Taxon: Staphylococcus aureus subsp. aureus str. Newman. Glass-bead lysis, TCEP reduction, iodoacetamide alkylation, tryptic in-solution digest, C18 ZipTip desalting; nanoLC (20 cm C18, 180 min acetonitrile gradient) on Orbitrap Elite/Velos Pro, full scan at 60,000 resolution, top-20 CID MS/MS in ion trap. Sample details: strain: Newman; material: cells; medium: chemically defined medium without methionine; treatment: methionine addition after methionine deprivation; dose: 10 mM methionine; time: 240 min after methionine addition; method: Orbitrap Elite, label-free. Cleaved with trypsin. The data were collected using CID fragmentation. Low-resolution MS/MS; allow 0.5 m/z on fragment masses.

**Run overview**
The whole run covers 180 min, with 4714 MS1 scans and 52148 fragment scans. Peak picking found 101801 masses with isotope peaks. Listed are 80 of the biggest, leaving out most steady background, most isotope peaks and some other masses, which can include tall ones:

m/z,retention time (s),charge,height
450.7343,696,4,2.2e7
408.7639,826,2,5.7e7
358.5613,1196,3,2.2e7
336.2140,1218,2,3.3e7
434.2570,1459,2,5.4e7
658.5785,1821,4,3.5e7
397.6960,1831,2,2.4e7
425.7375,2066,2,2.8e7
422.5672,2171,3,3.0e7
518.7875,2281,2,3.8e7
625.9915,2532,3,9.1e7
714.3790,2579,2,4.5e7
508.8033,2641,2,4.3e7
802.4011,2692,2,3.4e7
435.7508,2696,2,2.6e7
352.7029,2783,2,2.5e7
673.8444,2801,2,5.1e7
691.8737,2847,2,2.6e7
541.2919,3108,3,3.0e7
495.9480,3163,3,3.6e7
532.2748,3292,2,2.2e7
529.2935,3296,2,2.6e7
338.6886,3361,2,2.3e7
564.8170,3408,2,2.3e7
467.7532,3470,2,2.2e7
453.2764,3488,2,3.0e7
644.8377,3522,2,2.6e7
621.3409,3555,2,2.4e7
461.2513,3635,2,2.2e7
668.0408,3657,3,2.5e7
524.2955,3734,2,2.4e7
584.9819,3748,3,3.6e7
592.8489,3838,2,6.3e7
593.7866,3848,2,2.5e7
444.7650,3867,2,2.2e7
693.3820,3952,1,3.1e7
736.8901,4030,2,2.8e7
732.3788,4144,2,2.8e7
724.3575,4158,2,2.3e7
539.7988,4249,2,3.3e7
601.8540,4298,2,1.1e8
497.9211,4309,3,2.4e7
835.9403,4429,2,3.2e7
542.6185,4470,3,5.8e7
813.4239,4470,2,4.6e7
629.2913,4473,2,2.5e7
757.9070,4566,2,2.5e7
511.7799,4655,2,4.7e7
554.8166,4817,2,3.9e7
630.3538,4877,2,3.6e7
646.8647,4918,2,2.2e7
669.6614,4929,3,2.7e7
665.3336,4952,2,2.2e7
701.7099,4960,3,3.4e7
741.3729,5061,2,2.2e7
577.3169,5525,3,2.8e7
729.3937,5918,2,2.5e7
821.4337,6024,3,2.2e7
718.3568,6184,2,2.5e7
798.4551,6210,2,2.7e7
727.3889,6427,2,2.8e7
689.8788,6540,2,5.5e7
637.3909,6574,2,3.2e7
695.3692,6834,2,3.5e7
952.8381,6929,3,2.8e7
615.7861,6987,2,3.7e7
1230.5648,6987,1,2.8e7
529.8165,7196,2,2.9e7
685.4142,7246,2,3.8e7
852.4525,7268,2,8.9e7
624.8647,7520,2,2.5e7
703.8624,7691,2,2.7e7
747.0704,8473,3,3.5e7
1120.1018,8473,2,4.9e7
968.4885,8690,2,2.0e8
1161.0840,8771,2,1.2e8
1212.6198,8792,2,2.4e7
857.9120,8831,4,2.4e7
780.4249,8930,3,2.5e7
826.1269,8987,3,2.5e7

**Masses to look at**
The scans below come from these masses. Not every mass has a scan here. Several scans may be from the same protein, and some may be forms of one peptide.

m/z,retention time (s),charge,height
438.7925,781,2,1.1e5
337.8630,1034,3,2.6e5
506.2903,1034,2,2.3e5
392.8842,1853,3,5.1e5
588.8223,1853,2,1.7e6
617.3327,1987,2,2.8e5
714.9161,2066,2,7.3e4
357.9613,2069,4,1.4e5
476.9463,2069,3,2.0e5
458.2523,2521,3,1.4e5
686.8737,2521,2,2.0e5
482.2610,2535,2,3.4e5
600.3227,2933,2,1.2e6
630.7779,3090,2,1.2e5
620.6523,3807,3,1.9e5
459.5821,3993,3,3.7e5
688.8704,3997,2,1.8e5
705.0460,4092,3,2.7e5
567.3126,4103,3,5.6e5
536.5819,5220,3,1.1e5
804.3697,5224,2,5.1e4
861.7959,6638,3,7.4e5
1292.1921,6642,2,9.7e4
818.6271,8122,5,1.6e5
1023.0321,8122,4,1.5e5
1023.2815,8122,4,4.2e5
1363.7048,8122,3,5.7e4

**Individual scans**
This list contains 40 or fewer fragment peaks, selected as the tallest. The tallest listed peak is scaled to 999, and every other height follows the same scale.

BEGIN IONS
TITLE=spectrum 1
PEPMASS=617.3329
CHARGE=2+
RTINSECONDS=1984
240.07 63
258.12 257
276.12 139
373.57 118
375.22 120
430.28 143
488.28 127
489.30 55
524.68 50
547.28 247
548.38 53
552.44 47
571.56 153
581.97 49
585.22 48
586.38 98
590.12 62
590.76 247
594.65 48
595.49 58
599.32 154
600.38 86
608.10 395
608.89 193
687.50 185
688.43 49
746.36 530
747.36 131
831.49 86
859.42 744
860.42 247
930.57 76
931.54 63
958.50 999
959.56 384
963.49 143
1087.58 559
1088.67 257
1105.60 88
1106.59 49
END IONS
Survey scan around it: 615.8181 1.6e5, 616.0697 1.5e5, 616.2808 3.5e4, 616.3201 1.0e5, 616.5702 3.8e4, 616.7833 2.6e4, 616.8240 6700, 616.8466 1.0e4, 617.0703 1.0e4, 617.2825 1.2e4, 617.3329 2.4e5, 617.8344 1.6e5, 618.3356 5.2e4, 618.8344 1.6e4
Peak assignments: 258.12 is y2-H2O; 276.12 is y2; 375.22 is y3; 430.28 is b7^2; 488.28 is y4; 489.30 is y4 13C; 547.28 is b4; 548.38 is b4 13C; 599.32 is y5-NH3; 608.10 is precursor-H2O^2; 687.50 is y6; 688.43 is y6 13C; 746.36 is b6; 747.36 is b6 13C; 831.49 is a7; 859.42 is b7; 860.42 is b7 13C; 930.57 is a8; 958.50 is b8; 959.56 is b8 13C; 963.49 is y8; 1087.58 is b9; 1088.67 is b9 13C
Peptide: (cam)-GRFEAQLVEK [moderate, 65%]; another sequence or form [very weak, 35%]
Source protein: Lysine--tRNA ligase (lysS, P67609), if the peptide is right

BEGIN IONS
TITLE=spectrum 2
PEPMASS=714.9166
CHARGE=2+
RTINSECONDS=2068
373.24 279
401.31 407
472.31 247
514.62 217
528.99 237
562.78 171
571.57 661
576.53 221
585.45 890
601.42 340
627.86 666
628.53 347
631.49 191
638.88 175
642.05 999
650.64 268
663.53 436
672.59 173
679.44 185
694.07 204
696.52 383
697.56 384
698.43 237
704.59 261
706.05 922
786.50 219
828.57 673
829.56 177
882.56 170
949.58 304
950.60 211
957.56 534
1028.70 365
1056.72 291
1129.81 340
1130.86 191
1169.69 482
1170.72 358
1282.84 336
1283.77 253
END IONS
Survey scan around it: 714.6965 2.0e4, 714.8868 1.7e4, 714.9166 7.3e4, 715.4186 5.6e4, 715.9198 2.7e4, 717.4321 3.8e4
Peak assignments: 373.24 is a3 or y3; 401.31 is b3; 472.31 is y4; 528.99 is b9^2; 585.45 is b5; 601.42 is y5; 642.05 is b11^2; 706.05 is precursor-H2O^2; 828.57 is b7; 829.56 is b7 13C; 957.56 is b8; 1028.70 is y9; 1056.72 is b9; 1169.69 is b10; 1170.72 is b10 13C; 1282.84 is b11; 1283.77 is b11 13C
Peptide: LMRPSKDEVLIK [very strong, 99%]
Source protein: Uncharacterized protein (NWMN_0575, A0A0H3K6J3)

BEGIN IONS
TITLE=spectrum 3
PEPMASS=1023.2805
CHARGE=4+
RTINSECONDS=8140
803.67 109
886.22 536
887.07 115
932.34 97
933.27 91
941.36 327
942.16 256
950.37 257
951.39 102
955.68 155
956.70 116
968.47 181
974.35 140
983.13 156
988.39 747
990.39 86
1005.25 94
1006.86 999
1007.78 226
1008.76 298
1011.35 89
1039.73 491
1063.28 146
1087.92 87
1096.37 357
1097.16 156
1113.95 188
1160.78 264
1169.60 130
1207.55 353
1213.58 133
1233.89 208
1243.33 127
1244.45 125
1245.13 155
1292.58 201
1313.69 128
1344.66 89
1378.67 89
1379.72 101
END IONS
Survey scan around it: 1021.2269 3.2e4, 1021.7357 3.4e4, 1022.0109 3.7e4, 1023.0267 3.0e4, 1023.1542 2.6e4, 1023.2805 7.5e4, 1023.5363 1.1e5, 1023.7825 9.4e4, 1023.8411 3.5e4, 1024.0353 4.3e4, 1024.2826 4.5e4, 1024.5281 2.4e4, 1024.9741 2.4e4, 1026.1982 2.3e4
Peak assignments: 803.67 is b13^2; 886.22 is y16^2; 950.37 is y17^2; 955.68 is y9; 956.70 is y9 13C; 974.35 is b8; 983.13 is b16^2; 990.39 is y26^3; 1006.86 is y18^2; 1039.73 is b17^2; 1063.28 is y19^2; 1096.37 is b18^2; 1113.95 is y20^2; 1292.58 is y23^2; 1378.67 is b11
Peptide: YGHILNEFFEQKVEETLIQPTFIYGHPTEISPLAK selected as M+1 [weak, 40%]; YGHILNEFFEQKVEETLIQ(deam)PTFIYGHPTEISPLAK [very weak, 30%]; another sequence or form [very weak, 30%]
Source protein: Lysine--tRNA ligase (lysS, P67609), if the peptide is right

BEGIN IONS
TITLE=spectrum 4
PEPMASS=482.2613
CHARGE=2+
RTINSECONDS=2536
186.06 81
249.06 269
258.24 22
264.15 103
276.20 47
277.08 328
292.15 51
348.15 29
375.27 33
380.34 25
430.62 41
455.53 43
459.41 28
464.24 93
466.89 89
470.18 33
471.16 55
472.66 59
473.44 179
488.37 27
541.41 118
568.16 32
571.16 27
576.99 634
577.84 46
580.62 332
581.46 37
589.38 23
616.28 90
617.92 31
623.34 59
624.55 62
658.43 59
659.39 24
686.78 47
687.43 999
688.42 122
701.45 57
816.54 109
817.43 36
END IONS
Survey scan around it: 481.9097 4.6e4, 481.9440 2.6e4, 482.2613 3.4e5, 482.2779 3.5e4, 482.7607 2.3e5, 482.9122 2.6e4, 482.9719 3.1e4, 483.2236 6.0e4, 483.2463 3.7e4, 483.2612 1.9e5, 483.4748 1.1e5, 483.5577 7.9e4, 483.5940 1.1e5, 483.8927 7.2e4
Peak assignments: 249.06 is a2; 258.24 is y2-H2O; 276.20 is y2; 277.08 is b2; 348.15 is b3; 375.27 is y3; 473.44 is precursor-H2O^2; 488.37 is y4; 589.38 is b5; 616.28 is y5; 687.43 is y6; 688.42 is b6; 816.54 is y7; 817.43 is b7
Peptide: FEAQLVEK [very strong, 99%]
Source protein: Lysine--tRNA ligase (lysS, P67609)

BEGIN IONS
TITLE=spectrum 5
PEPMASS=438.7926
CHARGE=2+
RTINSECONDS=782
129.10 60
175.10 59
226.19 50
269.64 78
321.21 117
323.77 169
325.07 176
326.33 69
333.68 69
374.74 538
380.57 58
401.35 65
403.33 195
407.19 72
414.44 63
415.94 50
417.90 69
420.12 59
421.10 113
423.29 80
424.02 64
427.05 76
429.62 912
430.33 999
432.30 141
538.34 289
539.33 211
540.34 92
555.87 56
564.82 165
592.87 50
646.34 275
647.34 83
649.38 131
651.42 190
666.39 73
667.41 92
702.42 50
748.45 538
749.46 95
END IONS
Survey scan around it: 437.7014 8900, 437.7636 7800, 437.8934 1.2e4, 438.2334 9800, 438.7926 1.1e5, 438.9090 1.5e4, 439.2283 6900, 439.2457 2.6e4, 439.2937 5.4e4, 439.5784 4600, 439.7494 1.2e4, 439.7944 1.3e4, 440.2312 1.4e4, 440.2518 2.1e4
Peak assignments: 175.10 is y1; 226.19 is b2; 269.64 is y4^2; 321.21 is b3-H2O; 326.33 is y5^2; 374.74 is y6^2; 401.35 is y3; 429.62 is precursor-H2O^2; 538.34 is y4; 651.42 is y5; 702.42 is b6; 748.45 is y6; 749.46 is y6 13C
Peptide: KPIHLLR [very strong, 99%]
Source protein: Uncharacterized protein (NWMN_0575, A0A0H3K6J3)

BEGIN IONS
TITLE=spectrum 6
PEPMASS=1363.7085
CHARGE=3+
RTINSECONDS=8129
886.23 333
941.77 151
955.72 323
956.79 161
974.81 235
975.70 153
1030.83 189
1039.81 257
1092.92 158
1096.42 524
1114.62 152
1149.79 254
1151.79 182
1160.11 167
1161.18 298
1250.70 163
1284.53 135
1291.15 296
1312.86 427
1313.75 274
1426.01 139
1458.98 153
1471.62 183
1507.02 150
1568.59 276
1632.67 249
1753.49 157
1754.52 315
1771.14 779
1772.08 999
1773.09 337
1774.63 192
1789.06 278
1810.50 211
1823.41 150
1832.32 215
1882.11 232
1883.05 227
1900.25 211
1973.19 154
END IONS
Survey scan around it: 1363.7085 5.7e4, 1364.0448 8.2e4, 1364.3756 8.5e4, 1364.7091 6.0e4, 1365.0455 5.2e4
Peak assignments: 886.23 is y16^2; 955.72 is y9; 956.79 is y9 13C; 1030.83 is b17-H2O^2; 1039.81 is b17^2; 1096.42 is b18^2; 1149.79 is y11; 1160.11 is b19^2; 1250.70 is b10; 1312.86 is y12; 1313.75 is y12 13C; 1426.01 is y13; 1507.02 is b12; 1753.49 is y30^2; 1771.14 is y16; 1772.08 is y16 13C; 1882.11 is y17-NH3; 1883.05 is y17-NH3 13C
Peptide: YGHILNEFFEQKVEETLIQPTFIYGHPTEISPLAK [strong, 90%]
Source protein: Lysine--tRNA ligase (lysS, P67609)

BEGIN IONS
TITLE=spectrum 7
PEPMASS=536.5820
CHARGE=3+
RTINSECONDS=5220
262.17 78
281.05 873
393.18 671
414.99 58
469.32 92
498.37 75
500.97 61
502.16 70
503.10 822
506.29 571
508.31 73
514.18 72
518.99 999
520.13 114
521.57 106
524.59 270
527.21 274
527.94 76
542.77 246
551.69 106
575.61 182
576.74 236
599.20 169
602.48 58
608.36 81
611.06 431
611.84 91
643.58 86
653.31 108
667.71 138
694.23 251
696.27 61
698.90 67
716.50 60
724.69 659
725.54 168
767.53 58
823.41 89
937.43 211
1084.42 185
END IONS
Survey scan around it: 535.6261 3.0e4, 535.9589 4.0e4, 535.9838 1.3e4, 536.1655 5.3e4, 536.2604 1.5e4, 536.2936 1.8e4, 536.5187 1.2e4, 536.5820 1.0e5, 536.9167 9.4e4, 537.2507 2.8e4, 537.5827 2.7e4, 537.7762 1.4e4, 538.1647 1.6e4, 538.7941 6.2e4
Peak assignments: 262.17 is y2; 393.18 is y3; 469.32 is b9-H2O^2; 498.37 is y8^2; 506.29 is y4; 514.18 is a5; 542.77 is b10-H2O^2; 551.69 is b10^2; 599.20 is b11-H2O^2; 602.48 is y10^2; 608.36 is b11^2; 653.31 is y5; 667.71 is y11^2; 694.23 is b7-H2O; 696.27 is y12^2; 767.53 is y6; 823.41 is b8-H2O; 937.43 is b9-H2O; 1084.42 is b10-H2O
Peptide: ESGMHAVENFIMSR [very strong, 99%]
Source protein: Uncharacterized protein (NWMN_0575, A0A0H3K6J3)

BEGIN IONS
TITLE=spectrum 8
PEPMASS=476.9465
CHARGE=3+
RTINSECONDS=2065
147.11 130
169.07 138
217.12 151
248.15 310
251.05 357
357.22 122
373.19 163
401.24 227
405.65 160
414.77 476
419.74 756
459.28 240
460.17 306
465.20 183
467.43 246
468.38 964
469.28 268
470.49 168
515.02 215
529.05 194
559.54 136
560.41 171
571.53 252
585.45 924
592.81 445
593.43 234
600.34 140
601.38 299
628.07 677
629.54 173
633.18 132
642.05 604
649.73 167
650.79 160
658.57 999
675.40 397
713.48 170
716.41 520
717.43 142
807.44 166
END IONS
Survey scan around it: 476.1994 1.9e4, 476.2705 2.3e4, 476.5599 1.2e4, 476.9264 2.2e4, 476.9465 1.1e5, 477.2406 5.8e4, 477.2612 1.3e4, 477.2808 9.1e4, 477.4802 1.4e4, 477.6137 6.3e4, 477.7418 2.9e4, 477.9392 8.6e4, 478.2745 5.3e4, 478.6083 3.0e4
The same neutral mass as scan 2, at another charge and at about the same time. Recurring here: scan 2's b3, b9^2, b11^2 and y5.
Peak assignments: 147.11 is y1; 217.12 is a2; 357.22 is b6^2; 373.19 is y3; 401.24 is b3; 414.77 is b7^2; 515.02 is y9^2; 529.05 is b9^2; 585.45 is b10^2 or b5; 592.81 is y10^2; 601.38 is y5; 642.05 is b11^2; 658.57 is y11^2; 713.48 is b6; 716.41 is y6; 717.43 is y6 13C
Peptide: LMRPSKDEVLIK [very strong, 99%]
Source protein: Uncharacterized protein (NWMN_0575, A0A0H3K6J3)

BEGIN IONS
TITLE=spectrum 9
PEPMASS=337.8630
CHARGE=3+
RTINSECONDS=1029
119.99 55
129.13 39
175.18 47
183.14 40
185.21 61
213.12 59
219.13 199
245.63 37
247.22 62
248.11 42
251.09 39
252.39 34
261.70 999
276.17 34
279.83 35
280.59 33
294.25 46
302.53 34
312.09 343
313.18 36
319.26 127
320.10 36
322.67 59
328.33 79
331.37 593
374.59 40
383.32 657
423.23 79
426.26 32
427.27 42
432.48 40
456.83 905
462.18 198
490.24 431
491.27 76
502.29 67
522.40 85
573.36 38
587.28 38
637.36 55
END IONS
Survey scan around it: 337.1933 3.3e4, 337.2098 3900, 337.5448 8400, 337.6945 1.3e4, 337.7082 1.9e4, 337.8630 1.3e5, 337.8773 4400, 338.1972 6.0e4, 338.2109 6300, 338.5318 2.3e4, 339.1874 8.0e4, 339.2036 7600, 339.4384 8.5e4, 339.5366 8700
Peak assignments: 175.18 is y1; 219.13 is a2; 245.63 is b4^2; 247.22 is b2; 261.70 is y4^2; 312.09 is y2; 319.26 is y5^2; 383.32 is y6^2; 456.83 is y7^2; 490.24 is b4; 491.27 is b4 13C; 522.40 is y4; 587.28 is b5; 637.36 is y5
Peptide: VFKDPIHR [very strong, 99%]
Source protein: Uncharacterized protein (NWMN_0575, A0A0H3K6J3)

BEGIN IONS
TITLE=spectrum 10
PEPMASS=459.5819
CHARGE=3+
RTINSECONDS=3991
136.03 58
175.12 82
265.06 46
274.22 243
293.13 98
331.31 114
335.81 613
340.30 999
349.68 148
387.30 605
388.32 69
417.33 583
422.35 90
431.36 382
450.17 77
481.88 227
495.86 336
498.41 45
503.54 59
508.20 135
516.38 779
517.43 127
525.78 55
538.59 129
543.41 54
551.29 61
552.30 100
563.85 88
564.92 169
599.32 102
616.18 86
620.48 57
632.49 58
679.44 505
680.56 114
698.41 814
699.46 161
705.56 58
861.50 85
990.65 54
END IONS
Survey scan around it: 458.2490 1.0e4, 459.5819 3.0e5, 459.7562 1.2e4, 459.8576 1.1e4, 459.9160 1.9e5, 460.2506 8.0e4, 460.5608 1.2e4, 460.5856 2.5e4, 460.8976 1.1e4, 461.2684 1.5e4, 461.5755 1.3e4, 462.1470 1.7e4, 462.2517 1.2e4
Peak assignments: 136.03 is Y immonium; 175.12 is y1; 274.22 is y2; 340.30 is y5^2; 349.68 is b7^2; 387.30 is y3; 388.32 is y3 13C; 422.35 is b8-H2O^2; 431.36 is b8^2; 495.86 is b9^2; 498.41 is y4-H2O; 516.38 is y4; 517.43 is y4 13C; 543.41 is b10-H2O^2; 552.30 is b10^2; 599.32 is b6; 679.44 is y5; 680.56 is y5 13C; 698.41 is b7; 699.46 is b7 13C; 861.50 is b8; 990.65 is b9
Peptide: FGHSLGVYEIVR [very strong, 99%]
Source protein: Uncharacterized protein (NWMN_0575, A0A0H3K6J3)

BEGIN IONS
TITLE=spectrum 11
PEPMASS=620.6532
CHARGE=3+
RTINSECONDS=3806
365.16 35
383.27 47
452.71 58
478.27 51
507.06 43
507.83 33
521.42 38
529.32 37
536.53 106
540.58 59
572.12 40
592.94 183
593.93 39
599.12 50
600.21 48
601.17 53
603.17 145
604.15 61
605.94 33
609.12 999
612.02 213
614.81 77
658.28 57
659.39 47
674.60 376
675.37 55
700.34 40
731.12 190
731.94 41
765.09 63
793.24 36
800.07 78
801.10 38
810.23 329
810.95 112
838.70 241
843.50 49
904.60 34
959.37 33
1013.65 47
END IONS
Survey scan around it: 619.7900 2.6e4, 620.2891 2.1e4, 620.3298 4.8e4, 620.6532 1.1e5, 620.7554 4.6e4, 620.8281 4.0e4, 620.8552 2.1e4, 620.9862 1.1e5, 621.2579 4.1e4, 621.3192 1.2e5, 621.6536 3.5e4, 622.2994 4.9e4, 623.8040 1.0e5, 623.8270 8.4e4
Peak assignments: 383.27 is b4-NH3; 536.53 is y9^2; 592.94 is y10^2; 674.60 is y11^2; 700.34 is y6; 731.12 is y12^2; 800.07 is b14^2; 810.23 is y14^2; 843.50 is b15^2
Peptide: QLGTLYLSFHTAEHSR [very strong, 99%]
Source protein: Uncharacterized protein (NWMN_0575, A0A0H3K6J3)

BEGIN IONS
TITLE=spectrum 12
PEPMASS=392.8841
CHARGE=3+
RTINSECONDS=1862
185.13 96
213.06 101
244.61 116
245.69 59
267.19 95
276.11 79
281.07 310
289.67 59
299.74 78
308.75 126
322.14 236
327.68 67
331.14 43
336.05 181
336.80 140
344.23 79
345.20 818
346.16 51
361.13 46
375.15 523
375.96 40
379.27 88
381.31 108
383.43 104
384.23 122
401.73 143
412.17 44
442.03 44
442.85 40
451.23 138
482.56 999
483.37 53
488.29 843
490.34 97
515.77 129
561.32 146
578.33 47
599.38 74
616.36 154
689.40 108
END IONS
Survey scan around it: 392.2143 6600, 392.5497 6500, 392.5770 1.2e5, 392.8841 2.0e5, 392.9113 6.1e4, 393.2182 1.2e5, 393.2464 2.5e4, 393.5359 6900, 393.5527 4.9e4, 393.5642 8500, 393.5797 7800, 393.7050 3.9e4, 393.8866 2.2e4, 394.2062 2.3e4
Relative to scan 4, this peptide measures about 213.12 Da heavier. Recurring here: scan 4's y2, y3, y4 and y5. Moved by the same mass: scan 4's b2 to 490.34 (b4 here), b3 to 561.32 (b5 here).
Peak assignments: 276.11 is y2; 281.07 is b5^2; 299.74 is y5-H2O^2; 308.75 is y5^2; 345.20 is b6^2; 361.13 is b3; 375.15 is y3; 375.96 is y3 13C; 401.73 is b7^2; 451.23 is b8^2; 482.56 is y8^2; 488.29 is y4; 490.34 is b4; 515.77 is b9^2; 561.32 is b5; 599.38 is y5-NH3; 616.36 is y5; 689.40 is b6
Peptide: GRFEAQLVEK [very strong, 99%]
Source protein: Lysine--tRNA ligase (lysS, P67609)

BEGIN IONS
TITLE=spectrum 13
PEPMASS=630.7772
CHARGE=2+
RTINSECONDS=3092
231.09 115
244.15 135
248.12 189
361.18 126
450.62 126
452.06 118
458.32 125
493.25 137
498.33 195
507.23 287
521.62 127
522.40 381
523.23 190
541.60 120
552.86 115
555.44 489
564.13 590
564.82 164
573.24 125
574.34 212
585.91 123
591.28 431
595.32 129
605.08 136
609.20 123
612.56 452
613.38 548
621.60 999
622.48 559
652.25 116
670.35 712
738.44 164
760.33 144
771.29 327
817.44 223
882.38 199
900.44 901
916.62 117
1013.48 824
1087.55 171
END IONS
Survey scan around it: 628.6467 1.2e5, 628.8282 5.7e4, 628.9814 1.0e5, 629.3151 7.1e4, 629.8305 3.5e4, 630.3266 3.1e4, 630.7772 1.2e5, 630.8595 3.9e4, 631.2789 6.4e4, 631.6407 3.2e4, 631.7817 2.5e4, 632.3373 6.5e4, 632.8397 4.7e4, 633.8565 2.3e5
Peak assignments: 231.09 is y2-NH3; 248.12 is y2; 361.18 is y3; 507.23 is b9^2; 573.24 is y5-H2O; 574.34 is y5-NH3; 591.28 is y5; 621.60 is precursor-H2O^2; 652.25 is b6-H2O; 670.35 is b6; 738.44 is y6; 771.29 is b7; 882.38 is b8-H2O; 900.44 is b8; 1013.48 is b9
Peptide: EHANAFTELND [very strong, 99%]
Source protein: Lysine--tRNA ligase (lysS, P67609)

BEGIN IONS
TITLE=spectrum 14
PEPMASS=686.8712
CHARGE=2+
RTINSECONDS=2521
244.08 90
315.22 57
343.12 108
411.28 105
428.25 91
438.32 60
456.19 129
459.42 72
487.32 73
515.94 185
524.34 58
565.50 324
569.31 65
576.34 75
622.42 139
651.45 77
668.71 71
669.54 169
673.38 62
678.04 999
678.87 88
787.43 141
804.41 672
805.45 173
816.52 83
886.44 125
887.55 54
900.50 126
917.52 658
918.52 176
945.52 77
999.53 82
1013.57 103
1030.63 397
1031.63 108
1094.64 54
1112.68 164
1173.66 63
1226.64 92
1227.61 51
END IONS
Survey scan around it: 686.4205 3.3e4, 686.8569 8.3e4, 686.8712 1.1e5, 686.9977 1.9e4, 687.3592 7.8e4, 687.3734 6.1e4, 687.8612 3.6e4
Peak assignments: 244.08 is b3; 315.22 is a4; 343.12 is b4; 428.25 is a5; 438.32 is b5-H2O; 456.19 is b5; 459.42 is y7^2; 515.94 is y8^2; 565.50 is y9^2; 569.31 is b6; 576.34 is y4; 673.38 is y5-NH3; 678.04 is precursor-H2O^2; 787.43 is y6-NH3; 804.41 is y6; 805.45 is y6 13C; 900.50 is y7-NH3; 917.52 is y7; 918.52 is y7 13C; 1013.57 is y8-NH3; 1030.63 is y8; 1031.63 is y8 13C; 1112.68 is y9-NH3
Peptide: GGEVLLNNC(cam)LKR [strong, 90%]
Source protein: Uncharacterized protein (NWMN_0575, A0A0H3K6J3)

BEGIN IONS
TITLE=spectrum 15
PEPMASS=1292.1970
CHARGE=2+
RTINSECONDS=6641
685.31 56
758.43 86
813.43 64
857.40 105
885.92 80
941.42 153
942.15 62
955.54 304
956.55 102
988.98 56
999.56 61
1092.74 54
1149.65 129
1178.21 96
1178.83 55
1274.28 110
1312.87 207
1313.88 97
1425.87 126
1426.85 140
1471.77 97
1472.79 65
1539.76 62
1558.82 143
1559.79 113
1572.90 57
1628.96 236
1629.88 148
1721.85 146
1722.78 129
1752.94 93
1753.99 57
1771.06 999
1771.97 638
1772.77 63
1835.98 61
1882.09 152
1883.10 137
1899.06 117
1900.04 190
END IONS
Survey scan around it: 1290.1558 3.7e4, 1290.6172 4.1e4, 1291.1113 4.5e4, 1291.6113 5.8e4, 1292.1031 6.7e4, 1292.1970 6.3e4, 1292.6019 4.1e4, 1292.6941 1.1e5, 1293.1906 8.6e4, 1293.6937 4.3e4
Compared with scan 6, this peptide measures about 1505.72 Da lighter. The peaks in common include scan 6's y9, y11, y12, y13, y16 and y16^2.
Peak assignments: 685.31 is b6; 813.43 is b7; 885.92 is y16^2; 955.54 is y9; 956.55 is y9 13C; 1092.74 is y10; 1149.65 is y11; 1178.21 is y21^2; 1312.87 is y12; 1313.88 is y12 13C; 1425.87 is y13; 1426.85 is y13 13C; 1572.90 is y14; 1628.96 is b14; 1629.88 is b14 13C; 1752.94 is y16-H2O; 1771.06 is y16; 1771.97 is y16 13C; 1882.09 is y17-NH3; 1883.10 is y17-NH3 13C; 1899.06 is y17
Peptide: VEETLIQPTFIYGHPTEISPLAK [strong, 90%]
Source protein: Lysine--tRNA ligase (lysS, P67609)

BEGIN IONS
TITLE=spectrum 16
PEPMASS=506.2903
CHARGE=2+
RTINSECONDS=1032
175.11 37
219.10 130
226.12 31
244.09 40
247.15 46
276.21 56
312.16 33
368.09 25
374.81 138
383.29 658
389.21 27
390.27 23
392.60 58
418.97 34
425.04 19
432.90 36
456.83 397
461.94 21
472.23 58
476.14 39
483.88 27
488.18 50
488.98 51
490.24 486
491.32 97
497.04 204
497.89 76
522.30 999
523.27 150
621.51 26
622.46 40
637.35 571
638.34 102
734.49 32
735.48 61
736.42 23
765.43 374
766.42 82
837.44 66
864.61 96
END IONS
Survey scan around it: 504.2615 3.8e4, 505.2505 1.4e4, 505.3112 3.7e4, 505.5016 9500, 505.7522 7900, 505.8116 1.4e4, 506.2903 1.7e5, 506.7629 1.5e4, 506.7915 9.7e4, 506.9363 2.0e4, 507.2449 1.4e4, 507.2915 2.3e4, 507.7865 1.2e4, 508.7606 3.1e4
The same neutral mass as scan 9, at another charge and at about the same time. Shared peaks include that scan's b2, b4, y1, y2, y4, y5, y6^2 and y7^2.
Peak assignments: 175.11 is y1; 219.10 is a2; 247.15 is b2; 312.16 is y2; 383.29 is y6^2; 456.83 is y7^2; 472.23 is b4-H2O; 490.24 is b4; 491.32 is b4 13C; 497.04 is precursor-H2O^2; 522.30 is y4; 523.27 is y4 13C; 637.35 is y5; 638.34 is y5 13C; 765.43 is y6; 766.42 is y6 13C; 837.44 is b7
Peptide: VFKDPIHR [very strong, 99%]
Source protein: Uncharacterized protein (NWMN_0575, A0A0H3K6J3)

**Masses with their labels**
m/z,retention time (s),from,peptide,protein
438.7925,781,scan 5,KPIHLLR,Uncharacterized protein (A0A0H3K6J3)
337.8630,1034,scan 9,VFKDPIHR,Uncharacterized protein (A0A0H3K6J3)
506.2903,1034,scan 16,VFKDPIHR,Uncharacterized protein (A0A0H3K6J3)
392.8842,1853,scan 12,GRFEAQLVEK,lysS
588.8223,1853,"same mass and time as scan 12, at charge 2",GRFEAQLVEK,lysS
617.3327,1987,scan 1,(cam)-GRFEAQLVEK (uncertain),"lysS, if the peptide is right"
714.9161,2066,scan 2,LMRPSKDEVLIK,Uncharacterized protein (A0A0H3K6J3)
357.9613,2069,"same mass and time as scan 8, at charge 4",LMRPSKDEVLIK,Uncharacterized protein (A0A0H3K6J3)
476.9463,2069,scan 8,LMRPSKDEVLIK,Uncharacterized protein (A0A0H3K6J3)
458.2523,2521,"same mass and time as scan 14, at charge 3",GGEVLLNNC(cam)LKR,Uncharacterized protein (A0A0H3K6J3)
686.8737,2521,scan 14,GGEVLLNNC(cam)LKR,Uncharacterized protein (A0A0H3K6J3)
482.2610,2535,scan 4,FEAQLVEK,lysS
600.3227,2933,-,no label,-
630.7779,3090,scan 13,EHANAFTELND,lysS
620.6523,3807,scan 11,QLGTLYLSFHTAEHSR,Uncharacterized protein (A0A0H3K6J3)
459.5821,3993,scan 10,FGHSLGVYEIVR,Uncharacterized protein (A0A0H3K6J3)
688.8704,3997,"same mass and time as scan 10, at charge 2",FGHSLGVYEIVR,Uncharacterized protein (A0A0H3K6J3)
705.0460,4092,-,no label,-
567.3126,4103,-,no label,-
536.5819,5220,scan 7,ESGMHAVENFIMSR,Uncharacterized protein (A0A0H3K6J3)
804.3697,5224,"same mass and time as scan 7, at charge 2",ESGMHAVENFIMSR,Uncharacterized protein (A0A0H3K6J3)
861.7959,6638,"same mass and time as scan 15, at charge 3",VEETLIQPTFIYGHPTEISPLAK,lysS
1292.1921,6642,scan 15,VEETLIQPTFIYGHPTEISPLAK,lysS
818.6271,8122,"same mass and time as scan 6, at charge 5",YGHILNEFFEQKVEETLIQPTFIYGHPTEISPLAK,lysS
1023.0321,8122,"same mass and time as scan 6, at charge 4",YGHILNEFFEQKVEETLIQPTFIYGHPTEISPLAK,lysS
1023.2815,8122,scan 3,YGHILNEFFEQKVEETLIQPTFIYGHPTEISPLAK selected as M+1 (only a guess),"lysS, if the peptide is right"
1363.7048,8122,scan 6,YGHILNEFFEQKVEETLIQPTFIYGHPTEISPLAK,lysS

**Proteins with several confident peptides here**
- Scans 2, 5, 7, 8, 9, 10, 11, 14 and 16: 7 peptides of Uncharacterized protein (NWMN_0575, A0A0H3K6J3). These scans cover residues 15-22, 48-75, 202-227, 242-253 and 370-376 of its 431 residues.
- Scans 4, 6, 12, 13 and 15: 5 peptides of Lysine--tRNA ligase (lysS, P67609). These scans cover residues 359-393, 413-423 and 429-438 of its 495 residues. Scans 1 and 3 may belong here too.